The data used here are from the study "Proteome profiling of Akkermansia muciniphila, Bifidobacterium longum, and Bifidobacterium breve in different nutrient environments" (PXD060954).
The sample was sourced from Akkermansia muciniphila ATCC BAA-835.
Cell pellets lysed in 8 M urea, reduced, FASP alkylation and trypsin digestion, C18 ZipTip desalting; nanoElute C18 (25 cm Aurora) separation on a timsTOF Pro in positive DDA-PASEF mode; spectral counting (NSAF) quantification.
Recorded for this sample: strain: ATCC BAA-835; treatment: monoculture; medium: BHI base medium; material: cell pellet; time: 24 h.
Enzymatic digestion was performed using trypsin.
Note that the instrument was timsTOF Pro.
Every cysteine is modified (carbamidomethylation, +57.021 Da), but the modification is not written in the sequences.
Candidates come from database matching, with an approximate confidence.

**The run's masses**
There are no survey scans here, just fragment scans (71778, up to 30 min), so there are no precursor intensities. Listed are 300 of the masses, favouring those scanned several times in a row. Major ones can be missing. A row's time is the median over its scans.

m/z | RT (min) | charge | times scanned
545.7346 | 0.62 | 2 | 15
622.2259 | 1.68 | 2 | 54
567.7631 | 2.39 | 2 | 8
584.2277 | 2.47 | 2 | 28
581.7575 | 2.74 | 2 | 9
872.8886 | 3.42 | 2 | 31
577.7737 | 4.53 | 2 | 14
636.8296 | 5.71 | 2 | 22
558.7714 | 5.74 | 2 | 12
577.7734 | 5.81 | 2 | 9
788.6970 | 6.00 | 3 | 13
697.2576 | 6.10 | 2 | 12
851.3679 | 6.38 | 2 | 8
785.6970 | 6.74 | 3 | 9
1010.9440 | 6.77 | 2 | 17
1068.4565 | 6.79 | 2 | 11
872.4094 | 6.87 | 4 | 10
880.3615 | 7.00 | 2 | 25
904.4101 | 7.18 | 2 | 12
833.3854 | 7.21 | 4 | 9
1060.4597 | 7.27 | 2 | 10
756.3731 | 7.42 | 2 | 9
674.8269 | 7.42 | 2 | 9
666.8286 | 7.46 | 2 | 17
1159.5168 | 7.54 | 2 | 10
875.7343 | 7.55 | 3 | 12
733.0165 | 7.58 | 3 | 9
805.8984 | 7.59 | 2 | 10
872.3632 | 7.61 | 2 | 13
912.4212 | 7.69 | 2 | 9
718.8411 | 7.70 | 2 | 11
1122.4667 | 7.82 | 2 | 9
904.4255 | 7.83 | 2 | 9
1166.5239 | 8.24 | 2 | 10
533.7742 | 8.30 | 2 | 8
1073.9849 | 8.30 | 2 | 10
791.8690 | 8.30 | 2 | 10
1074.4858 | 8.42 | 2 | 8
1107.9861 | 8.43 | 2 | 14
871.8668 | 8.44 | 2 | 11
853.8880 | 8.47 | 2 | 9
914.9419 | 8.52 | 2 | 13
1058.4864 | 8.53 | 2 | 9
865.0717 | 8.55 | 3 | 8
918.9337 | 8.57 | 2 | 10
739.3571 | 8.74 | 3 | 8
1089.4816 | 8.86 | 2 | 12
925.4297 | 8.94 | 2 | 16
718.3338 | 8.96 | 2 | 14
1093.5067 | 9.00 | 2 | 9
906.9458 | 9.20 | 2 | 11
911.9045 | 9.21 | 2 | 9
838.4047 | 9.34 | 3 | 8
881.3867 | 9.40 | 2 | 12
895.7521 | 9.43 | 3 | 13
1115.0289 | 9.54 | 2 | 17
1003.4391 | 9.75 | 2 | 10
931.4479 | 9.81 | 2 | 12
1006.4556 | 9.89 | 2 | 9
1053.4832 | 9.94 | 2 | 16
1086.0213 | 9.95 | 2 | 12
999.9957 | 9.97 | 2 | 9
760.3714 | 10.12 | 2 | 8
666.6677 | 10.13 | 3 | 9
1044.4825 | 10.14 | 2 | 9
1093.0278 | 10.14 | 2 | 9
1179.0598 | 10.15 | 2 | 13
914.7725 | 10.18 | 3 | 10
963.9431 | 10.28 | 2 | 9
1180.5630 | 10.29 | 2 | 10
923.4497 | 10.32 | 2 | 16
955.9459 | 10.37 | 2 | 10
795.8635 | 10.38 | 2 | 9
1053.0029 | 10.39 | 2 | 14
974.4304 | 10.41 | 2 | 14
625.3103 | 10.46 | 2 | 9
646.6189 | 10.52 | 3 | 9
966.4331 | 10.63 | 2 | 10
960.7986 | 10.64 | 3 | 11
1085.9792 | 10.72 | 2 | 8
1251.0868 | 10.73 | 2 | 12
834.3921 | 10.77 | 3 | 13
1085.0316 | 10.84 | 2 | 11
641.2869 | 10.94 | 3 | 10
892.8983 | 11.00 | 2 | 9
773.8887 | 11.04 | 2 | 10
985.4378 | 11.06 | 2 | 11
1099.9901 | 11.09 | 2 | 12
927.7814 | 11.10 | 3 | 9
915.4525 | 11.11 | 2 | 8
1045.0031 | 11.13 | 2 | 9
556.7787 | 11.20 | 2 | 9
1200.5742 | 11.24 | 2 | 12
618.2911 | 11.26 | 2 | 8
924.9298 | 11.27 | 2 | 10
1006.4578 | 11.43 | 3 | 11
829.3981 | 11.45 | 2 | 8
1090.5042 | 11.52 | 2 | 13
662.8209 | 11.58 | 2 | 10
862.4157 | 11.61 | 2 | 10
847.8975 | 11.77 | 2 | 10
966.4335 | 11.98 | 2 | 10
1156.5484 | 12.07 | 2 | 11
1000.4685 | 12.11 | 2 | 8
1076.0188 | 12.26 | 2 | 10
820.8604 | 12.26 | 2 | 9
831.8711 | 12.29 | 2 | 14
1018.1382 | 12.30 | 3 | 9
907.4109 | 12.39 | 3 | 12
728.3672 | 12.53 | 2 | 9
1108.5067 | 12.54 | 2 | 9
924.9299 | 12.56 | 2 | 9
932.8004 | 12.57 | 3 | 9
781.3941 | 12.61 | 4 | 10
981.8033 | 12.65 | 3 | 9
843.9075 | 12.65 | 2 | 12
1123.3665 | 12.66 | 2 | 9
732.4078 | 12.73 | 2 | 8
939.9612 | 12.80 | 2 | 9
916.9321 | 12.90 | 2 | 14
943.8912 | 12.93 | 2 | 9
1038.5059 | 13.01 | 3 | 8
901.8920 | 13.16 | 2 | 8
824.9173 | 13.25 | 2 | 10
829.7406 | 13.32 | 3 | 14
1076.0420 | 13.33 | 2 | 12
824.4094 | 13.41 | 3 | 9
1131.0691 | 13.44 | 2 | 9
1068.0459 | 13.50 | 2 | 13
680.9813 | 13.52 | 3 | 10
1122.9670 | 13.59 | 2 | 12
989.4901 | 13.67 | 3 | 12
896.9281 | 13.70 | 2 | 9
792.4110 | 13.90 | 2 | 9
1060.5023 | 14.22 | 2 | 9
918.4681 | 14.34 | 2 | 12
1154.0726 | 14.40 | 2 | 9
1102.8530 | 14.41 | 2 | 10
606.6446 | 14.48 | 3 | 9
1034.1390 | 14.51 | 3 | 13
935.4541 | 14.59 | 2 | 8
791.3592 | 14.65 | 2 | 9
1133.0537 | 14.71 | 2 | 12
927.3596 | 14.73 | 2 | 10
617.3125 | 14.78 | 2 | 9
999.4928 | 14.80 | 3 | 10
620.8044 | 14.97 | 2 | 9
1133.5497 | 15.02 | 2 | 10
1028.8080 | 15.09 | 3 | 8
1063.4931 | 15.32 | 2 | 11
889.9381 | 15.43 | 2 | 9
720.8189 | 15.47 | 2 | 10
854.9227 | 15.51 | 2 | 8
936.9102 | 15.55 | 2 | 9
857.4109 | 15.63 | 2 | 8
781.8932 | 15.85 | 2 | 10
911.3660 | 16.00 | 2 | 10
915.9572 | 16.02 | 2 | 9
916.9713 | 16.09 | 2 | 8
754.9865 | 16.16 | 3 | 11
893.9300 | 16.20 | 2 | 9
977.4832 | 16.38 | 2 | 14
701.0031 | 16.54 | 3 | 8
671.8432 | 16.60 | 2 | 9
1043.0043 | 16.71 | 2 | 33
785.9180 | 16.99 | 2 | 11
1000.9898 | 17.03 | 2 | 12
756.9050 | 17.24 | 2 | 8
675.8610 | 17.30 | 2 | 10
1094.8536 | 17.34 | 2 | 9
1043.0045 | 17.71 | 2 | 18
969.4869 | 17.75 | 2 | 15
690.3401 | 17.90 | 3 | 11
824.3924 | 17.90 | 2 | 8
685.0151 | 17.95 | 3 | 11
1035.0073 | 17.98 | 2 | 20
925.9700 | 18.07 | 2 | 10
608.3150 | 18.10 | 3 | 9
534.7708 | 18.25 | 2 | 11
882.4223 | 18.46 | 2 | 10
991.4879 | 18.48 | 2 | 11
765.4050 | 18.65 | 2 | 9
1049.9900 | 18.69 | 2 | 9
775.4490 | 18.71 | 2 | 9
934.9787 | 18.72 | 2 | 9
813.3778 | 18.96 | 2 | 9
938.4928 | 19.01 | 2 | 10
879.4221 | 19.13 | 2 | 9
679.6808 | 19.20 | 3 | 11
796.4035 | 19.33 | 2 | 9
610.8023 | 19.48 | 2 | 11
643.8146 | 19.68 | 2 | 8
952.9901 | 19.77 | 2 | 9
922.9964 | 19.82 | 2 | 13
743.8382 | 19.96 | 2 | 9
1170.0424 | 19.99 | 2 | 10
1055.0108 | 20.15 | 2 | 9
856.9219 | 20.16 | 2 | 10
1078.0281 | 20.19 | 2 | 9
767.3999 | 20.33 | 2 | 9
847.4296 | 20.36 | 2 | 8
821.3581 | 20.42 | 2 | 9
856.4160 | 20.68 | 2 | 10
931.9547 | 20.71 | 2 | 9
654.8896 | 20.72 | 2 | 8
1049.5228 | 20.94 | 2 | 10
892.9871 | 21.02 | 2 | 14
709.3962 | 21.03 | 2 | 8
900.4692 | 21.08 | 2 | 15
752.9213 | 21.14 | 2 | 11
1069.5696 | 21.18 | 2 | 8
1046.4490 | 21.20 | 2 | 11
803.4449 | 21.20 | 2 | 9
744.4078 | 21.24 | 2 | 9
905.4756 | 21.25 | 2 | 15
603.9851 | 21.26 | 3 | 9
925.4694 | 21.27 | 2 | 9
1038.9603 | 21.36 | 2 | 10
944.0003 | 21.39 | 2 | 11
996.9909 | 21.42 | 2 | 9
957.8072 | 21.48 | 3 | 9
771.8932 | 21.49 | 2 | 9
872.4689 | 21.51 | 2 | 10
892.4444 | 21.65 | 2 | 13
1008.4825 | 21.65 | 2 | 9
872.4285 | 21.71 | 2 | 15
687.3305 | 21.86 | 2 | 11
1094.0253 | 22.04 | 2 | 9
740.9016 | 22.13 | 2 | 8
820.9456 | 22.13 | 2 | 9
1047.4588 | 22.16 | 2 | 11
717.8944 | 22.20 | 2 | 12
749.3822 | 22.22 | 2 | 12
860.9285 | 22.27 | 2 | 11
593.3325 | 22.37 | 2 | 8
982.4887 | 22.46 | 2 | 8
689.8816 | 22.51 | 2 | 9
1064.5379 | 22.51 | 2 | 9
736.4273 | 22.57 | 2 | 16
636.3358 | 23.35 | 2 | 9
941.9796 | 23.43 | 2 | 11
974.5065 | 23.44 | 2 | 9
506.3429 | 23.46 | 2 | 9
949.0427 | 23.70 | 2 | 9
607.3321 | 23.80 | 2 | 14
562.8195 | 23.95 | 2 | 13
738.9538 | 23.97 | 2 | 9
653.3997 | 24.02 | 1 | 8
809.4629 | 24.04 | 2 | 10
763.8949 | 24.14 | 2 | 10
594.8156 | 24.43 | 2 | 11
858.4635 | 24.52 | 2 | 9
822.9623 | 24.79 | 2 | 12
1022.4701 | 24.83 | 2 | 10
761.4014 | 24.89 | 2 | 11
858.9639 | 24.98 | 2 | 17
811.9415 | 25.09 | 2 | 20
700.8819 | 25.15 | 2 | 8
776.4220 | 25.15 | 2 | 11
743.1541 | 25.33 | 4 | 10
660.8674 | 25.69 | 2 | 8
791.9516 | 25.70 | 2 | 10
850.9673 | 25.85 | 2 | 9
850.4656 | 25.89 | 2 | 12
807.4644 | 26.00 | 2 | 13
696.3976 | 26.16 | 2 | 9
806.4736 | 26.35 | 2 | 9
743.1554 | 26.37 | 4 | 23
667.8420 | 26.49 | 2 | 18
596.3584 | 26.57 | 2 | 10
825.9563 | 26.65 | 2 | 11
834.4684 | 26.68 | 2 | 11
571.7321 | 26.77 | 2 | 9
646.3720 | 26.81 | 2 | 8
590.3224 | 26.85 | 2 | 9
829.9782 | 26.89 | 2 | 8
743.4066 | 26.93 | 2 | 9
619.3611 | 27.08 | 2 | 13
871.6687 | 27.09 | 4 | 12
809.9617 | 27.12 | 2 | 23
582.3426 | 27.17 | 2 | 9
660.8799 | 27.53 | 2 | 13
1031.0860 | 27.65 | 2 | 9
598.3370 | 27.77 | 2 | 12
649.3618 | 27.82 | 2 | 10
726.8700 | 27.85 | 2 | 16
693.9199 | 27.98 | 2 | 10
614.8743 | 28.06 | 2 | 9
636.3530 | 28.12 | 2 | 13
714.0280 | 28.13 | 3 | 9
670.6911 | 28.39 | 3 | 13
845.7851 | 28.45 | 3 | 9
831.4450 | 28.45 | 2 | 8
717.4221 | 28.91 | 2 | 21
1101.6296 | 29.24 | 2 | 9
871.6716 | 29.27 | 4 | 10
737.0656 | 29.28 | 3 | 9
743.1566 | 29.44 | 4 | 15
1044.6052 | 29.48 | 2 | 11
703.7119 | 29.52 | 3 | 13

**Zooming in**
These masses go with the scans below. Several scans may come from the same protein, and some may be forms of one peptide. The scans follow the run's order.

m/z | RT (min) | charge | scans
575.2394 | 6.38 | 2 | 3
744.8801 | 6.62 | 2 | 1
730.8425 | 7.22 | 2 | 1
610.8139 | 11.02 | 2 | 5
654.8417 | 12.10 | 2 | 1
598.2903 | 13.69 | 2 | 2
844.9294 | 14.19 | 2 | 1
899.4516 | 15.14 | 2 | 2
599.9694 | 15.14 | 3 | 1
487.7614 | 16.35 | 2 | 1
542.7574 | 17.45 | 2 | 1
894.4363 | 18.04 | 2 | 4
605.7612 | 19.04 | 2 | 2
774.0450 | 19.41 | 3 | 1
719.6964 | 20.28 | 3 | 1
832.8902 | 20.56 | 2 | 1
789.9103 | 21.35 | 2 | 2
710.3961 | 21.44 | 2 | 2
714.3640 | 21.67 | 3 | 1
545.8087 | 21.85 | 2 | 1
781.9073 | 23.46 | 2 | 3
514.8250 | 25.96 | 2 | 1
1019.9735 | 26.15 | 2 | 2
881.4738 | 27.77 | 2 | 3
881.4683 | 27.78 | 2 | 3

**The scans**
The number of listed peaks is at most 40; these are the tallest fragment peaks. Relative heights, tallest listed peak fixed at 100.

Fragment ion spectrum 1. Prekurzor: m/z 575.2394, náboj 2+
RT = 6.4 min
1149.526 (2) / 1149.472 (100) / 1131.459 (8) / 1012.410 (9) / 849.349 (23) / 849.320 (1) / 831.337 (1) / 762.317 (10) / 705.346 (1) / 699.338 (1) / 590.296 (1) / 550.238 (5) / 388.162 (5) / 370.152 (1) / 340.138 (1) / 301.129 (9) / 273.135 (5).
Identified fragments: y4 (550.24), y6 (762.32), y7 (849.35), y8 (1012.41), b2 (301.13), b3 (388.16), y7-H2O (831.34), b3-H2O (370.15), a2 (273.14), precursor (1149.47)
Possible peptides:
1. HYSPDTNCR (confident, 99%)

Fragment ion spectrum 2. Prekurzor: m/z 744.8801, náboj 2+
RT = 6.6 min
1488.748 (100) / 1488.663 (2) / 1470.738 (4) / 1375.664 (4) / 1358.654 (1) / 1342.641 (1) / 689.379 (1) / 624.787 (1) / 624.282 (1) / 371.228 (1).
Identified fragments: y6 (689.38), y11++ (624.28), y12 (1375.66), b3 (371.23), b12 (1342.64), precursor (1488.75), y11++ 13C (624.79)
Possible peptides:
1. IKEENADKEGIDK (probable, 90%)

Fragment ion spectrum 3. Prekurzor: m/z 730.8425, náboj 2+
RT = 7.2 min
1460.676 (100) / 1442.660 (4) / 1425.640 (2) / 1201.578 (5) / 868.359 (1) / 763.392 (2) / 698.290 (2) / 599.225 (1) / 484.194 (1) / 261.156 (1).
Identified fragments: y2 (261.16), y7 (763.39), y11 (1201.58), b4 (484.19), b5 (599.23), b6 (698.29), b8-H2O (868.36), precursor (1460.68)
Possible peptides:
1. MQSHDVTSSNINK (probable, 90%)

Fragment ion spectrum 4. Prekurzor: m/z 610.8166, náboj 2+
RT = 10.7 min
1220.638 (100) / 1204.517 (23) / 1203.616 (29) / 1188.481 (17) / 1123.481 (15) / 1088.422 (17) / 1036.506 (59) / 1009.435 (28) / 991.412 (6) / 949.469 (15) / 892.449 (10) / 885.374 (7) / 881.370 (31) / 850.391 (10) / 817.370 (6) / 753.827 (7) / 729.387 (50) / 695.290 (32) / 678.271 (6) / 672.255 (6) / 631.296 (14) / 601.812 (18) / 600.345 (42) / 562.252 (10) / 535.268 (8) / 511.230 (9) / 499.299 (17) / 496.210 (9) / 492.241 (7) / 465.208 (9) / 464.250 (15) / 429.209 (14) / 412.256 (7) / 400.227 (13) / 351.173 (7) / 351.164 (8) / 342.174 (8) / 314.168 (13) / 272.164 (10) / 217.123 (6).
Identified fragments: y3 (400.23), y4 (499.30), y5 (600.35), y6 (729.39), y7 (892.45), y9 (1036.51), b3 (272.16), b5 (492.24), b9 (949.47), a5 (464.25), precursor-H2O++ (601.81)
Possible peptides:
1. LASGYETVQPR (confident, 99%)
Probable second peptide in the scan: VNQWCNVM(ox)R (2+), giving b3 (342.17), y4 (535.27), y5 (695.29), y6 (881.37), y7 (1009.44), y8 (1123.48)

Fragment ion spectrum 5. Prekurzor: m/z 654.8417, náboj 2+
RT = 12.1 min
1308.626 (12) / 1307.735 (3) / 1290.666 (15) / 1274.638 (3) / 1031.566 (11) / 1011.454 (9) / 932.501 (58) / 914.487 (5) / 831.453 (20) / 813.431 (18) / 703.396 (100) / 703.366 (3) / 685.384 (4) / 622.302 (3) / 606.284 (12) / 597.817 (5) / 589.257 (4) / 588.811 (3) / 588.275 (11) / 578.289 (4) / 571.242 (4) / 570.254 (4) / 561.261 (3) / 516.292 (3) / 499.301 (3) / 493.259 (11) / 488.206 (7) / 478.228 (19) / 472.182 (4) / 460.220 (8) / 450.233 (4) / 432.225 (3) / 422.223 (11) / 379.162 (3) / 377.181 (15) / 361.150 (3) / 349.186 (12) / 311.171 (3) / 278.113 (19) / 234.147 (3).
Identified fragments: y2 (234.15), y4 (422.22), y5 (493.26), y7 (703.40), y8 (831.45), y9 (932.50), y10 (1031.57), y10++ (516.29), y11++ (597.82), b3 (278.11), b4 (377.18), b5 (478.23), b6 (606.28), y7-H2O (685.38), y9-H2O (914.49), y11-H2O++ (588.81), b5-H2O (460.22), b6-H2O (588.28), b6-NH3 (589.26), a4 (349.19), a5 (450.23), a6 (578.29)
Possible peptides:
1. GGYVTQPLASTSK (confident, 99%)

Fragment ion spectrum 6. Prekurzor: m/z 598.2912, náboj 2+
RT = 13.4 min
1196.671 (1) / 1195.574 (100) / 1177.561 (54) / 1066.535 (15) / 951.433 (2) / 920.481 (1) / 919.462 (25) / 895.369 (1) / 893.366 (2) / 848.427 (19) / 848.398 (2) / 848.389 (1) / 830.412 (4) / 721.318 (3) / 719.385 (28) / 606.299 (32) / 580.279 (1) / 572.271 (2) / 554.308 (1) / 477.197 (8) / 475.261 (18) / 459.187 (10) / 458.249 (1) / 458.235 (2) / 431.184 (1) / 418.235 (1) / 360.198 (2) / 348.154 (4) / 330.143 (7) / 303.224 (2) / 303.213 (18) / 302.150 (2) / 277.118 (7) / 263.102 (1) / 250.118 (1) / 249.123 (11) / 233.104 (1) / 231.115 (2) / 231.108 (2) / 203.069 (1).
Identified fragments: y2 (303.21), y3 (418.24), y4 (475.26), y5 (606.30), y6 (719.39), y6++ (360.20), y7 (848.43), y8 (919.46), y9 (1066.54), b2 (277.12), b3 (348.15), b4 (477.20), b6 (721.32), b8 (893.37), y4-NH3 (458.24), y7-H2O (830.41), b3-H2O (330.14), b4-H2O (459.19), b5-H2O (572.27), a2 (249.12), precursor (1195.57), int. LMG (302.15)
Possible peptides:
1. EFAELMGDKR (confident, 99%)

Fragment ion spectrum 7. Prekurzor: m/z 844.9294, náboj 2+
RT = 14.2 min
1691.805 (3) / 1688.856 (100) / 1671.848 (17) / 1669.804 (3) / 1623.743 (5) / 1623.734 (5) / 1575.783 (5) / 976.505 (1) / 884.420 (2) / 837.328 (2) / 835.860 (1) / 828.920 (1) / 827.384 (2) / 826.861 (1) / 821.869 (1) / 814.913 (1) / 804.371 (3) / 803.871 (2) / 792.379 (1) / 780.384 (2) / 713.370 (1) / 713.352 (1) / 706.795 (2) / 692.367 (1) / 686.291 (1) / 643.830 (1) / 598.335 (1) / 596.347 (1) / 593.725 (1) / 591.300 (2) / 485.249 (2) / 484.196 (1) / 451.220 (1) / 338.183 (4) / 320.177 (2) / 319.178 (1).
Identified fragments: y5 (591.30), y6 (692.37), y9 (976.51), y14 (1575.78), b3 (338.18), b4 (485.25), b5 (598.34), b6 (713.37), b8 (884.42), b12++ (643.83), b3-H2O (320.18), precursor (1688.86)
Possible peptides:
1. LHSFIDGNITTSQQK (probable, 90%)

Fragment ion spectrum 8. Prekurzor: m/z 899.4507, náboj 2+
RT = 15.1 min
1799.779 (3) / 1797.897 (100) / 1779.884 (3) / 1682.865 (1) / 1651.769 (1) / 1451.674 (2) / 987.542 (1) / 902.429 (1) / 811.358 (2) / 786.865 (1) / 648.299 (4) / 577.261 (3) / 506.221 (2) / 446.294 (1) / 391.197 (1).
Identified fragments: y4 (446.29), y9 (987.54), y15 (1682.87), b3 (391.20), b4 (506.22), b5 (577.26), b6 (648.30), b7 (811.36), b13 (1451.67), b15 (1651.77), precursor (1797.90)
Possible peptides:
1. DKFDAAYANNEIVISK (probable, 90%)

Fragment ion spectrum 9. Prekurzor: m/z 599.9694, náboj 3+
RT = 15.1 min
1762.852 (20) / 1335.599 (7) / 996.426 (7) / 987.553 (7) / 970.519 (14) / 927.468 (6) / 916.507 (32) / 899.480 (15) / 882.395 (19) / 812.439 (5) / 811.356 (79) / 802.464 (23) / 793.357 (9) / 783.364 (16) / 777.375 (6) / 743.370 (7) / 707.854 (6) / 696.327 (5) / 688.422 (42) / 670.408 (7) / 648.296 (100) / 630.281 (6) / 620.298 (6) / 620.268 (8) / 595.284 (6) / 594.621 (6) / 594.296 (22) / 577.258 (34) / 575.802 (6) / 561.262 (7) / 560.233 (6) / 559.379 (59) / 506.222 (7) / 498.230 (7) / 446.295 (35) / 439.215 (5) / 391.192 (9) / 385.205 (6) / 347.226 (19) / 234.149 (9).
The same neutral mass as scan 8, in a different charge state and at about the same time. The peaks in common include scan 8's b3, b4, b5, b6, b7, y4 and y9.
Identified fragments: y3 (347.23), y4 (446.30), y5 (559.38), y6 (688.42), y7 (802.46), y8 (916.51), y9 (987.55), y10++ (575.80), b3 (391.19), b4 (506.22), b5 (577.26), b6 (648.30), b7 (811.36), b8 (882.40), b9 (996.43), b11++ (620.27), y6-H2O (670.41), y8-NH3 (899.48), y9-NH3 (970.52), b5-NH3 (560.23), b6-H2O (630.28), b7-H2O (793.36), a6 (620.30), a7 (783.36), precursor-NH3+++ (594.30)
Possible peptides:
1. DKFDAAYANNEIVISK (confident, 99%)

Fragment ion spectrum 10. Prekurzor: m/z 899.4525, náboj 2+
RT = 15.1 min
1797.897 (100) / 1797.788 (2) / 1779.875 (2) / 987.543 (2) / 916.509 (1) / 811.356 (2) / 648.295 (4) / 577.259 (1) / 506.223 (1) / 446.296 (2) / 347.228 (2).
Same precursor as scan 8 and at about the same time. Recurring here: scan 8's b4, b5, b6, b7, y4 and y9.
Identified fragments: y3 (347.23), y4 (446.30), y8 (916.51), y9 (987.54), b4 (506.22), b5 (577.26), b6 (648.30), b7 (811.36), precursor (1797.90)
Possible peptides:
1. DKFDAAYANNEIVISK (probable, 90%)

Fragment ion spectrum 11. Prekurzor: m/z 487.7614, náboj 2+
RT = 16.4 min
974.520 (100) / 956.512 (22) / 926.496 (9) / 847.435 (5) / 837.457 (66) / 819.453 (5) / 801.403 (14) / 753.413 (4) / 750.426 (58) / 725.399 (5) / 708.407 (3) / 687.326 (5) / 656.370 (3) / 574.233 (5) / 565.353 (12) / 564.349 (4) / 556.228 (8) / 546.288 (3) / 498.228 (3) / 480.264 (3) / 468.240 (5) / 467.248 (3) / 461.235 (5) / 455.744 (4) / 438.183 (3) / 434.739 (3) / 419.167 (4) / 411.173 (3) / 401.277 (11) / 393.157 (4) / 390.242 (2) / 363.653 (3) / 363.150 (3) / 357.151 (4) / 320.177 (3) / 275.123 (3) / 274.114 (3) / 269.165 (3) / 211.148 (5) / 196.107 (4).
Identified fragments: y3 (401.28), y4 (564.35), y5 (750.43), y6 (837.46), b3 (411.17), b4 (574.23), b5 (687.33), y6-H2O (819.45), b4-H2O (556.23), precursor (974.52)
Possible peptides:
1. HSWYLLR (confident, 99%)

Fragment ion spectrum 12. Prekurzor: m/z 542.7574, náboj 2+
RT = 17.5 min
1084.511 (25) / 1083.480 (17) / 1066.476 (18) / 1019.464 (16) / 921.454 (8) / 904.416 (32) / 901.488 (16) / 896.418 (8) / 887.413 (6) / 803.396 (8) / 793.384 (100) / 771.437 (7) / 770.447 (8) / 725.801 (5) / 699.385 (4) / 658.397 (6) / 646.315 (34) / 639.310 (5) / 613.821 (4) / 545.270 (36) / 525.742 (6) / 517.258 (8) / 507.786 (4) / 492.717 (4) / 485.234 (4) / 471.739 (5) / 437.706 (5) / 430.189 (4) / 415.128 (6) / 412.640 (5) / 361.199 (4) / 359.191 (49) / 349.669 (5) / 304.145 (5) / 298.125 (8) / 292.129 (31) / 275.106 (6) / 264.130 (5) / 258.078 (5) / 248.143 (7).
Identified fragments: y3 (359.19), y4 (545.27), y5 (646.32), y6 (793.38), b2 (292.13), y7-NH3 (904.42), a2 (264.13), precursor (1084.51)
Possible peptides:
1. YQFTWPDK (confident, 99%)

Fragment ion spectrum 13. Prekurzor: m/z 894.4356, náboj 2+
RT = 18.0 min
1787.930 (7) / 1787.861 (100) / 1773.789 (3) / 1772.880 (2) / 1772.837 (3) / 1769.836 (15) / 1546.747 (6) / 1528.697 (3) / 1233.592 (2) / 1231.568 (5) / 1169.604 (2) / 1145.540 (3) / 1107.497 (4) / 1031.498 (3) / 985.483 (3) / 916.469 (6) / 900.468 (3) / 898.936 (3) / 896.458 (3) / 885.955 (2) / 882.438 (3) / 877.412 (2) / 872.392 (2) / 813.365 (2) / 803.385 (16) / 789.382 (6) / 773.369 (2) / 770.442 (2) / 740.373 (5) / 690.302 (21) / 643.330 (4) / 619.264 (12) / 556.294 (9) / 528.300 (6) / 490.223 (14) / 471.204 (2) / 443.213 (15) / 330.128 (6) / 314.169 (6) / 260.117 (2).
Identified fragments: y4 (490.22), y5 (619.26), y6 (690.30), y7 (803.39), y8 (916.47), y9 (1031.50), y10 (1145.54), y14++ (773.37), b3 (314.17), b4 (443.21), b5 (556.29), b6 (643.33), b8 (872.39), b9 (985.48), b11 (1169.60), y14-NH3 (1528.70), a5 (528.30), precursor (1787.86), int. EAE (330.13)
Possible peptides:
1. LEAELSNDILAEGEER (confident, 99%)

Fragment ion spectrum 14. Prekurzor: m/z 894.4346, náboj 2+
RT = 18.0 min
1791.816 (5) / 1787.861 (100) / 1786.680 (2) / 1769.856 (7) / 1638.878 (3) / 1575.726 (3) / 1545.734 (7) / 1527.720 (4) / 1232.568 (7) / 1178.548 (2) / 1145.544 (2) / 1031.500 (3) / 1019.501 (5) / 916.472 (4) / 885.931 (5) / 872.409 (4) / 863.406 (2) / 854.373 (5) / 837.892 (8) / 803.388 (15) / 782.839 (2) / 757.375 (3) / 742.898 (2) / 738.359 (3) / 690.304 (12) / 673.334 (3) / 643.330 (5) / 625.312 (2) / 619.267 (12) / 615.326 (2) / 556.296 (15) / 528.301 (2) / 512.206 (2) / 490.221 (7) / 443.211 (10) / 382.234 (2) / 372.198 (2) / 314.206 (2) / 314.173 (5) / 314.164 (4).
The same precursor as scan 13 and at about the same time. Shared peaks include that scan's b6, y4, y5, y6, y7, y8, y9 and y10.
Identified fragments: y4 (490.22), y5 (619.27), y6 (690.30), y7 (803.39), y8 (916.47), y9 (1031.50), y10 (1145.54), y11 (1232.57), y12++ (673.33), y14 (1545.73), y15++ (837.89), b3 (314.17), b4 (443.21), b5 (556.30), b6 (643.33), b7 (757.38), y14-H2O (1527.72), b6-H2O (625.31), a5 (528.30), precursor-NH3++ (885.93), precursor (1787.86)
Possible peptides:
1. LEAELSNDILAEGEER (confident, 99%)

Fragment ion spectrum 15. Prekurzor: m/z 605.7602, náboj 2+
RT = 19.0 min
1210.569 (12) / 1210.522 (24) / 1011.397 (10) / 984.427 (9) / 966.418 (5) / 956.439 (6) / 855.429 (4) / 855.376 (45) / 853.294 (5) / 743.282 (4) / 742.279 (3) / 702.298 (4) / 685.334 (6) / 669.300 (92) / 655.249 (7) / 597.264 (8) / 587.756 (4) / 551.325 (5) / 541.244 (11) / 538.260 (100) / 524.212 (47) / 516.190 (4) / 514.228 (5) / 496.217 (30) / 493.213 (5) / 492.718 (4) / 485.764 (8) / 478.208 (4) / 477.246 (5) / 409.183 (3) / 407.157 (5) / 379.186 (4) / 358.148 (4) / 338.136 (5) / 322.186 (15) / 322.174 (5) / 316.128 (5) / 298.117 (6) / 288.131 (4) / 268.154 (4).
Identified fragments: y2 (322.19), y4 (538.26), y5 (669.30), y6 (855.38), y7 (984.43), y7++ (492.72), y8++ (541.24), y7-H2O (966.42), b3-H2O (338.14), b4-H2O (524.21), b5-H2O (655.25), b6-H2O (742.28), precursor (1210.52), int. EW-CO (288.13), int. EW-H2O (298.12), int. EW (316.13)
Possible peptides:
1. EPEWMSEFR (confident, 99%)

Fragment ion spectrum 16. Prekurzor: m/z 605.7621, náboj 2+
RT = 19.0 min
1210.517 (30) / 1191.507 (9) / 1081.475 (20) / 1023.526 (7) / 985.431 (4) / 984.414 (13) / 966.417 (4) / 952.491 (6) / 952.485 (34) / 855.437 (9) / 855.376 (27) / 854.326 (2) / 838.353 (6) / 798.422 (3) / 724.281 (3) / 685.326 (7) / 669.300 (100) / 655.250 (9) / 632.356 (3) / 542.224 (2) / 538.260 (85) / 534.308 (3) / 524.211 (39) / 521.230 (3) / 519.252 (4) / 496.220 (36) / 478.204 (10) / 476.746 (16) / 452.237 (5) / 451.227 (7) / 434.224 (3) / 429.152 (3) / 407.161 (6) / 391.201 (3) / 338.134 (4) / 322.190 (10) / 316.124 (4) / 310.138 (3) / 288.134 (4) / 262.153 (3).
The same precursor as scan 15 and at about the same time. Shared peaks include that scan's y2, y4, y5, y6 and y7.
Identified fragments: y2 (322.19), y3 (451.23), y4 (538.26), y5 (669.30), y6 (855.38), y7 (984.41), y8 (1081.48), b4 (542.22), y4-NH3 (521.23), y6-NH3 (838.35), y7-H2O (966.42), b3-H2O (338.13), b4-H2O (524.21), b5-H2O (655.25), precursor (1210.52)
Possible peptides:
1. EPEWMSEFR (confident, 99%)

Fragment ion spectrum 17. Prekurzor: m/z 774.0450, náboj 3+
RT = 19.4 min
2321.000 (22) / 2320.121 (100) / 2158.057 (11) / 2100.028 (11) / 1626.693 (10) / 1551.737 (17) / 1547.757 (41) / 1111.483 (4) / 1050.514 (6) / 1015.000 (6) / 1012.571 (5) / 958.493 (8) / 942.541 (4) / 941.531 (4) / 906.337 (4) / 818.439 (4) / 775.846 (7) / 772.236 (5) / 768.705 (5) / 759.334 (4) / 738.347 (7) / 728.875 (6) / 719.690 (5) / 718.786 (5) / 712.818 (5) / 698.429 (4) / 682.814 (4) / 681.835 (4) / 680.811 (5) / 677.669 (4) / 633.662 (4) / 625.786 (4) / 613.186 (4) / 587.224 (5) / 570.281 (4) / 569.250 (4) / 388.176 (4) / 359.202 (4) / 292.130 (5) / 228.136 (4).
Identified fragments: y12++ (728.88), y19++ (1015.00), y20 (2100.03), y20++ (1050.51), y21+++ (719.69), b3 (292.13), b16 (1626.69), precursor (2320.12)
Possible peptides:
1. YGAGGGTNSVAYVHEYILAYSK (possible, 60%)

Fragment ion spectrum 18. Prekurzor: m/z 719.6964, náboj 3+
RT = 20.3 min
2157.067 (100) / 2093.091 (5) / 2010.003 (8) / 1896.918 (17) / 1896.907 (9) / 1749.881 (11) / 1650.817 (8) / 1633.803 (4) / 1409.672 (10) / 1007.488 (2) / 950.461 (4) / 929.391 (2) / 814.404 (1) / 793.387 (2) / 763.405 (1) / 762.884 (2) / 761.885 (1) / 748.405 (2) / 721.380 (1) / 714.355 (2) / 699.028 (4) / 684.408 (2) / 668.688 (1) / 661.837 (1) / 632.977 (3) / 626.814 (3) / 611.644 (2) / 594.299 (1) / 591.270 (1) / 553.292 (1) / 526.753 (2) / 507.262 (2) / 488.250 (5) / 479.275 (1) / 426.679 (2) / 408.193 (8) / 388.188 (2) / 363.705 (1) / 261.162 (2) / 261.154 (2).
Identified fragments: y12 (1409.67), y13++ (761.89), y14 (1650.82), y15 (1749.88), y16 (1896.92), y16+++ (632.98), y17 (2010.00), b2 (261.16), b3 (408.19), b4 (507.26), b6 (748.41), y14-NH3 (1633.80), b6-CH4SO (684.41), precursor (2157.07), int. IM(ox)VQ (488.25)
Possible peptides:
1. FIM(ox)VQLPELTDEKSEAYK (probable, 90%)

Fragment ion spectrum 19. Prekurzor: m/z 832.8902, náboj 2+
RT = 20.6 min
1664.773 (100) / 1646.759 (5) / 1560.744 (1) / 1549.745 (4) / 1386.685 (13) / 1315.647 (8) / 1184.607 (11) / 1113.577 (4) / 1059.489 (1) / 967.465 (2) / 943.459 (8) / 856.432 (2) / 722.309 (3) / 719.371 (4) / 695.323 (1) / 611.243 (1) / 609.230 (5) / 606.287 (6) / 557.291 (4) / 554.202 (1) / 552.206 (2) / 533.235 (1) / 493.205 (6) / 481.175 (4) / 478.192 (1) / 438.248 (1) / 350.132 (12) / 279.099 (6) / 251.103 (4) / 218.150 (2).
Identified fragments: y2 (218.15), y4 (493.21), y5 (606.29), y6 (719.37), y7 (856.43), y8 (943.46), y10 (1113.58), y10++ (557.29), y11 (1184.61), y12 (1315.65), y13 (1386.69), y14 (1549.75), b2 (279.10), b3 (350.13), b4 (481.18), b5 (552.21), b6 (609.23), b7 (722.31), b10 (1059.49), a2 (251.10), precursor (1664.77)
Possible peptides:
1. DYAMAGISHLLCDAK (confident, 99%)

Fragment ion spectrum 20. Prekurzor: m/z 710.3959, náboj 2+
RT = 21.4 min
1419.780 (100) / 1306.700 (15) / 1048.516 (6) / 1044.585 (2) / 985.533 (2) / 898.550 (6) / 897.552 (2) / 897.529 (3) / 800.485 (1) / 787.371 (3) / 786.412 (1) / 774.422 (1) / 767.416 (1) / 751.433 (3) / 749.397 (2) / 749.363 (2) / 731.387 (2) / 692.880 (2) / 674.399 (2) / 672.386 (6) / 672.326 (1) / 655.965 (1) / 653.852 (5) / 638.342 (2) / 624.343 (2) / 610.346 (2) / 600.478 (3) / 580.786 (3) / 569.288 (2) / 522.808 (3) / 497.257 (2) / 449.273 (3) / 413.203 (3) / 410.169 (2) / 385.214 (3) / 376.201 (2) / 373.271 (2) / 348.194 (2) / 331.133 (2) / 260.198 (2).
Identified fragments: y2 (260.20), y6 (672.39), y7 (800.49), y8 (897.53), y8++ (449.27), y9++ (522.81), y11 (1306.70), y11++ (653.85), a3 (348.19), precursor (1419.78)
Possible peptides:
1. IFDFPKPSDLIK (confident, 99%)

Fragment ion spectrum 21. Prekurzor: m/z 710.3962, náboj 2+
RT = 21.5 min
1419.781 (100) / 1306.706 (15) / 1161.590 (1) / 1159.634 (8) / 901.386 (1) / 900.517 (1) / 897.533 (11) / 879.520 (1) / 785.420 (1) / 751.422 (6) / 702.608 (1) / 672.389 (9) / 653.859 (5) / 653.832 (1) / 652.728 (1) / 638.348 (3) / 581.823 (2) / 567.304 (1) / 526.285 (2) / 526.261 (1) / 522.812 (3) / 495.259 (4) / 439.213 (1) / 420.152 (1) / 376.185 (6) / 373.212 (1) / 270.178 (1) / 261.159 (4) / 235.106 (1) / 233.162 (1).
Same precursor as scan 20 and at about the same time. Shared peaks include that scan's y6, y8, y9++, y11 and y11++.
Identified fragments: y6 (672.39), y8 (897.53), y9++ (522.81), y10 (1159.63), y11 (1306.71), y11++ (653.86), b2 (261.16), b3 (376.19), y8-H2O (879.52), a2 (233.16), precursor (1419.78), int. PSDLI (526.29), int. PKPSDL (638.35)
Possible peptides:
1. IFDFPKPSDLIK (probable, 90%)

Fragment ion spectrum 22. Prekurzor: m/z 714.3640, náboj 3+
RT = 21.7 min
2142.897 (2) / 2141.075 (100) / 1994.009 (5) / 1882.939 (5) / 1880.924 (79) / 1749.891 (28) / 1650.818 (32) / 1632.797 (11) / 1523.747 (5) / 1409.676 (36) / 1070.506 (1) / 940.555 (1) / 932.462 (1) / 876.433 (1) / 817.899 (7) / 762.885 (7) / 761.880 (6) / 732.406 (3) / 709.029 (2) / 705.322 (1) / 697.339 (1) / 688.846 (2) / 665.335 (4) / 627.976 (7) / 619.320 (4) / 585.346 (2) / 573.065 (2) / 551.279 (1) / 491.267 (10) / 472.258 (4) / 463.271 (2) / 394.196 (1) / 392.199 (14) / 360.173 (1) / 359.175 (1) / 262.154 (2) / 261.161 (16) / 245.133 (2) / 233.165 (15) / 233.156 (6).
Relative to scan 18, this peptide measures about 16.00 Da lighter. Shared peaks include scan 18's b2, y12, y13++, y14 and y15. Moved by the same mass: that scan's b3 to 392.20, b4 to 491.27, b6 to 732.41, y16 to 1880.92, y17 to 1994.01.
Identified fragments: y9 (1070.51), y12 (1409.68), y13++ (761.88), y14 (1650.82), y15 (1749.89), y16 (1880.92), y17 (1994.01), b2 (261.16), b3 (392.20), b4 (491.27), b5 (619.32), b6 (732.41), y14-H2O (1632.80), y16-NH3++ (932.46), a2 (233.17), a4 (463.27), precursor (2141.08), int. IM (245.13), int. MVQ (359.18), int. IMVQ (472.26)
Possible peptides:
1. FIMVQLPELTDEKSEAYK (probable, 90%)

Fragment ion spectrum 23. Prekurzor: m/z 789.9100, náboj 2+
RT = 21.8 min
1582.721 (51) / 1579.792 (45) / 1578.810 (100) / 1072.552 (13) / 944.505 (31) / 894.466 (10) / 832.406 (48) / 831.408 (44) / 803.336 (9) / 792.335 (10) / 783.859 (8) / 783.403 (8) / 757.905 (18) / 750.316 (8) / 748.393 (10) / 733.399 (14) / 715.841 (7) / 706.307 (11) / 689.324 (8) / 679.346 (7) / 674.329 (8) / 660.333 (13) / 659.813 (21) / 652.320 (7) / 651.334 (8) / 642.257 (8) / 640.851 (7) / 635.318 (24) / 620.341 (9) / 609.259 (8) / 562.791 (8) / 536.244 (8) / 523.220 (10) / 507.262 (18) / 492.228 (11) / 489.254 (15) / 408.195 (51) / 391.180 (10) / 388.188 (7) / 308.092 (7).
Relative to scan 18, this peptide measures about 578.26 Da lighter. The peaks in common include scan 18's b3, b4 and b6. Shifted by that mass: that scan's y12 to 831.41 (y7 here), y14 to 1072.55 (y9 here).
Identified fragments: y3 (391.18), y4 (492.23), y7 (831.41), y9 (1072.55), b3 (408.20), b4 (507.26), b5 (635.32), b6 (748.39), b4-H2O (489.25), precursor-CH4SO++ (757.91), precursor (1578.81)
Possible peptides:
1. FIM(ox)VQLPELTDEK (confident, 99%)

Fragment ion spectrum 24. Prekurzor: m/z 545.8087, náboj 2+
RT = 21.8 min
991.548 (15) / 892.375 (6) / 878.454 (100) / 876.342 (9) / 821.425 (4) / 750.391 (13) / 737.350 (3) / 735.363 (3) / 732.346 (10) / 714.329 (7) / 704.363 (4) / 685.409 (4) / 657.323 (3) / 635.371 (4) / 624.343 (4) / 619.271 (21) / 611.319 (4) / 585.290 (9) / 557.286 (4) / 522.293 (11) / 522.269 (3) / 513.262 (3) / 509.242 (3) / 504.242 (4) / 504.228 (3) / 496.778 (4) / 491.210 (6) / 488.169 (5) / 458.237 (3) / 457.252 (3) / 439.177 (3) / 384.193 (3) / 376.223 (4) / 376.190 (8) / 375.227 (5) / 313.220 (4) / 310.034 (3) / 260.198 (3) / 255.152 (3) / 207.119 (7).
Identified fragments: y2 (260.20), y3 (375.23), y4 (522.29), y5 (635.37), y6 (750.39), y7 (821.43), y8 (878.45), y9 (991.55), int. DLFD (491.21)
Possible peptides:
1. VIGADLFDIK (confident, 99%)

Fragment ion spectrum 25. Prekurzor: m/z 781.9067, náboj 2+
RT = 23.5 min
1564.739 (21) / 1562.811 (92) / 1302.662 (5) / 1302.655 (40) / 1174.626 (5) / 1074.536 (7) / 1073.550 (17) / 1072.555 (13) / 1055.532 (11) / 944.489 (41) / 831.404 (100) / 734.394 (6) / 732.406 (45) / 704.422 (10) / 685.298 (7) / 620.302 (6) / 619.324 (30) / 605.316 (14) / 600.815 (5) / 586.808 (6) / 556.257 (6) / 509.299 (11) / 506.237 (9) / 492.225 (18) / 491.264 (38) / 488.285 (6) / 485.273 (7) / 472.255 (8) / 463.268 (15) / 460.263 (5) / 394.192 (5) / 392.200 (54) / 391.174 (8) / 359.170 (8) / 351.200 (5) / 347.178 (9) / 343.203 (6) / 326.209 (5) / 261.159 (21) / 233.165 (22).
Against scan 23, this peptide measures about 16.01 Da lighter. The peaks in common include scan 23's y3, y4, y7 and y9. Shifted by that mass: that scan's b4 to 491.26, b5 to 619.32.
Identified fragments: y3 (391.17), y4 (492.23), y5 (605.32), y7 (831.40), y8 (944.49), y9 (1072.56), y11 (1302.66), b2 (261.16), b3 (392.20), b4 (491.26), b5 (619.32), b6 (732.41), y6-NH3++ (359.17), y9-NH3 (1055.53), a2 (233.17), a4 (463.27), precursor (1562.81), int. IMVQ (472.26), int. PELTD (556.26), int. PELTDE (685.30)
Possible peptides:
1. FIMVQLPELTDEK (confident, 99%)

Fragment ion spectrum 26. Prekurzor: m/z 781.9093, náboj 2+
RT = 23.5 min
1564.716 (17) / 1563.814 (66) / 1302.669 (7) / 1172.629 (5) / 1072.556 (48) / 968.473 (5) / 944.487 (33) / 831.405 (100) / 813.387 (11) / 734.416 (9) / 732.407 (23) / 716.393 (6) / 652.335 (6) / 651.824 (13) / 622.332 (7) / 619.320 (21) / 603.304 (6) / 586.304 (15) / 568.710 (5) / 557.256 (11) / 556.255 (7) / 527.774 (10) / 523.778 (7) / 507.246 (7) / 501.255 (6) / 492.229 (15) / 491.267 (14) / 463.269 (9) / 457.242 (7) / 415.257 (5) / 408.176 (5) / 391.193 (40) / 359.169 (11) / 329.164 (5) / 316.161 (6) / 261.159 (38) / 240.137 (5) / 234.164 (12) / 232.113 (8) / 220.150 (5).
The same precursor as scan 25 and at about the same time. Recurring here: that scan's b4, b5, b6, y4, y7, y8, y9 and y11.
Identified fragments: y4 (492.23), y7 (831.41), y8 (944.49), y9 (1072.56), y10++ (586.30), y11 (1302.67), y11++ (651.82), b2 (261.16), b4 (491.27), b5 (619.32), b6 (732.41), b10 (1172.63), y6-NH3++ (359.17), y7-H2O (813.39), y9-H2O++ (527.77), a4 (463.27), int. PELTD (556.26)
Possible peptides:
1. FIMVQLPELTDEK (confident, 99%)

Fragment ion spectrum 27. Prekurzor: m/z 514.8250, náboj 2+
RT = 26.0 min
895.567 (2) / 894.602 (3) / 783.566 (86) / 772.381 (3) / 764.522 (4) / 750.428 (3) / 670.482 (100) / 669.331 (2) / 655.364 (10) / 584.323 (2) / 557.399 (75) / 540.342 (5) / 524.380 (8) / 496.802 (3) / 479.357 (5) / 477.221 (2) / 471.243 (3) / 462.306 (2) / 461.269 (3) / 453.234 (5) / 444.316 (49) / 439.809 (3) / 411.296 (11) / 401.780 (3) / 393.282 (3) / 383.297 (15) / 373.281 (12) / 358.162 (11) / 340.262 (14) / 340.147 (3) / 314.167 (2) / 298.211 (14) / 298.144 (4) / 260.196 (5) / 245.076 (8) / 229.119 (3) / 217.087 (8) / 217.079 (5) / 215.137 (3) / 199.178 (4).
Identified fragments: none
Possible peptides: unidentified
Several fragments fit a peptide of similar m/z: DELLLALLK (2+), giving b2 (245.08), y2 (260.20), b3 (358.16), y3 (373.28), y4 (444.32), b4 (471.24), y5 (557.40), b6 (655.36), y6 (670.48), y7 (783.57)

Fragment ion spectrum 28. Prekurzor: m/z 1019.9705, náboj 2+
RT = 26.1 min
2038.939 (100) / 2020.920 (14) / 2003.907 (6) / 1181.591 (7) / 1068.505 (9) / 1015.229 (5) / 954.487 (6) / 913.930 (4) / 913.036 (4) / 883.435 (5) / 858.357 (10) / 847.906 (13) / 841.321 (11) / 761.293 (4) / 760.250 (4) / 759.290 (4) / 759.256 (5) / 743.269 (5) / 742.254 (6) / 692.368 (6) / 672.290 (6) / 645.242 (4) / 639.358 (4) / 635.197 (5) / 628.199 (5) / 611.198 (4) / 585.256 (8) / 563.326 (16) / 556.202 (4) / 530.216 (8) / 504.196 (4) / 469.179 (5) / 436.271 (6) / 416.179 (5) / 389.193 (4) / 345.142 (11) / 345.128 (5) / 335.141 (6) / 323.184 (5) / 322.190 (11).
Identified fragments: y2 (322.19), y4 (563.33), y5 (692.37), y8 (1068.51), y9 (1181.59), y14++ (847.91), y15++ (883.44), b4 (345.14), b5 (416.18), b6 (530.22), b7 (645.24), b8 (759.29), b9 (858.36), b8-NH3 (742.25), b9-NH3 (841.32), precursor (2038.94)
Possible peptides:
1. DASAANDNVIDNFEQIFR (confident, 99%)

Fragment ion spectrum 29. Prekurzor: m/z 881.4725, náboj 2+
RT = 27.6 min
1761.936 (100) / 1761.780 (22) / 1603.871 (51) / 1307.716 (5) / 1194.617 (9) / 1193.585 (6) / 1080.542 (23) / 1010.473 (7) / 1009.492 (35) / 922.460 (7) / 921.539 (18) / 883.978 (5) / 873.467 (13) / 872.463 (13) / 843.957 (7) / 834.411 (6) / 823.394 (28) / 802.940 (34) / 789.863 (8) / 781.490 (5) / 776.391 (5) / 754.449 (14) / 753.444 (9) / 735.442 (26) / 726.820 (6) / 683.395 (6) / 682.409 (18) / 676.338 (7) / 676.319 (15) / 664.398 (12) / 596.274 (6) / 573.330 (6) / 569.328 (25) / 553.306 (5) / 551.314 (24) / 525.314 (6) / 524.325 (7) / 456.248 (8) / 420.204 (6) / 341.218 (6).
Identified fragments: y6 (676.32), y7 (823.39), y8 (922.46), y9 (1009.49), y10 (1080.54), y15 (1603.87), b5 (456.25), b6 (569.33), b7 (682.41), b8 (753.44), y16-H2O++ (843.96), b6-H2O (551.31), b7-H2O (664.40), b8-H2O (735.44), b10-H2O (921.54), precursor-H2O++ (872.46), precursor (1761.94)
Possible peptides:
1. GTPLSLIASVFNQEGTK (confident, 99%)

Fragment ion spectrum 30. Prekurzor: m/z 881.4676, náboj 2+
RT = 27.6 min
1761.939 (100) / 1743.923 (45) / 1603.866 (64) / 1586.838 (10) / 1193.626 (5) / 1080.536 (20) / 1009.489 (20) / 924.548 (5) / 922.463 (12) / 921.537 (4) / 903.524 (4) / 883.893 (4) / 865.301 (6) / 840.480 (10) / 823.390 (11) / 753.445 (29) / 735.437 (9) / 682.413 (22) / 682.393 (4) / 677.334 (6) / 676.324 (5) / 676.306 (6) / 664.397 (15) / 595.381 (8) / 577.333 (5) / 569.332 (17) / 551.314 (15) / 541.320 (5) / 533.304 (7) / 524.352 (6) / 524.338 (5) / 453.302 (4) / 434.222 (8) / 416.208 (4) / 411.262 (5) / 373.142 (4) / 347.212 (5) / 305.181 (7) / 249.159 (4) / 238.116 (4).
Same precursor as scan 29 and at about the same time. Shared peaks include that scan's b7, b8, y6, y7, y8, y9, y10 and y15.
Identified fragments: y3 (305.18), y4 (434.22), y6 (676.32), y7 (823.39), y8 (922.46), y9 (1009.49), y10 (1080.54), y11 (1193.63), y15 (1603.87), b6 (569.33), b7 (682.41), b8 (753.45), b9 (840.48), y4-H2O (416.21), y15-NH3 (1586.84), b3-H2O (238.12), b6-H2O (551.31), b7-H2O (664.40), b8-H2O (735.44), b10-H2O (921.54), precursor (1761.94), int. PLSL (411.26), int. PLSLIA (595.38)
Possible peptides:
1. GTPLSLIASVFNQEGTK (confident, 99%)

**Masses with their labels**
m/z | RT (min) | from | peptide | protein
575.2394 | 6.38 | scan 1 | HYSPDTNCR | site-specific DNA-methyltransferase (adenine-specific) (B2ULF5)
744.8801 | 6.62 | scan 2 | IKEENADKEGIDK | site-specific DNA-methyltransferase (adenine-specific) (B2ULF5)
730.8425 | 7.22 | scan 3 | MQSHDVTSSNINK | site-specific DNA-methyltransferase (adenine-specific) (B2ULF5)
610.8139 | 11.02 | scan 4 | LASGYETVQPR | YfhO family protein (B2UNV8)
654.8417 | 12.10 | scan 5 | GGYVTQPLASTSK | site-specific DNA-methyltransferase (adenine-specific) (B2ULF5)
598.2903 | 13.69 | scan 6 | EFAELMGDKR | site-specific DNA-methyltransferase (adenine-specific) (B2ULF5)
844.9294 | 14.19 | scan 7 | LHSFIDGNITTSQQK | YfhO family protein (B2UNV8)
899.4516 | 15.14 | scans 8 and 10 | DKFDAAYANNEIVISK | site-specific DNA-methyltransferase (adenine-specific) (B2ULF5)
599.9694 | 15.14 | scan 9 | DKFDAAYANNEIVISK | site-specific DNA-methyltransferase (adenine-specific) (B2ULF5)
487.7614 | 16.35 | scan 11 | HSWYLLR | YfhO family protein (B2UNV8)
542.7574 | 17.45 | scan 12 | YQFTWPDK | site-specific DNA-methyltransferase (adenine-specific) (B2ULF5)
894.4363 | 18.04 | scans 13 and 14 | LEAELSNDILAEGEER | site-specific DNA-methyltransferase (adenine-specific) (B2ULF5)
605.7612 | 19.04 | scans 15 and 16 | EPEWMSEFR | YfhO family protein (B2UNV8)
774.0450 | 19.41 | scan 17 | YGAGGGTNSVAYVHEYILAYSK (uncertain) | site-specific DNA-methyltransferase (adenine-specific) (B2ULF5), if the peptide is right
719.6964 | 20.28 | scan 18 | FIM(ox)VQLPELTDEKSEAYK | site-specific DNA-methyltransferase (adenine-specific) (B2ULF5)
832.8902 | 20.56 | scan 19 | DYAMAGISHLLCDAK | YfhO family protein (B2UNV8)
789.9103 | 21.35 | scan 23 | FIM(ox)VQLPELTDEK | site-specific DNA-methyltransferase (adenine-specific) (B2ULF5)
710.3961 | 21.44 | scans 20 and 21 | IFDFPKPSDLIK | site-specific DNA-methyltransferase (adenine-specific) (B2ULF5)
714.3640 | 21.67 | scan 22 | FIMVQLPELTDEKSEAYK | site-specific DNA-methyltransferase (adenine-specific) (B2ULF5)
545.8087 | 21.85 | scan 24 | VIGADLFDIK | YfhO family protein (B2UNV8)
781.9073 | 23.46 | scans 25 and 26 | FIMVQLPELTDEK | site-specific DNA-methyltransferase (adenine-specific) (B2ULF5)
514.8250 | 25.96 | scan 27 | unlabelled | -
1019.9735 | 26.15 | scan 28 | DASAANDNVIDNFEQIFR | site-specific DNA-methyltransferase (adenine-specific) (B2ULF5)
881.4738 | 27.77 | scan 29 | GTPLSLIASVFNQEGTK | site-specific DNA-methyltransferase (adenine-specific) (B2ULF5)
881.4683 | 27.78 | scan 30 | GTPLSLIASVFNQEGTK | site-specific DNA-methyltransferase (adenine-specific) (B2ULF5)

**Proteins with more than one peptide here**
- Scans 1, 2, 3, 5, 6, 8, 9, 10, 12, 13, 14, 18, 20, 21, 22, 23, 25, 26, 28, 29 and 30: 13 peptides of site-specific DNA-methyltransferase (adenine-specific) (Amuc_1521, B2ULF5). These scans cover residues 6-18, 46-69, 287-299, 329-344, 367-405, 448-465, 486-498 and 604-630 of its 632 residues. Scan 17 may belong here too.
- Scans 4, 7, 11, 15, 16, 19 and 24: 6 peptides of YfhO family protein (Amuc_0490, B2UNV8). These scans cover residues 311-320, 426-440, 443-449, 525-533, 565-575 and 589-603 of its 752 residues.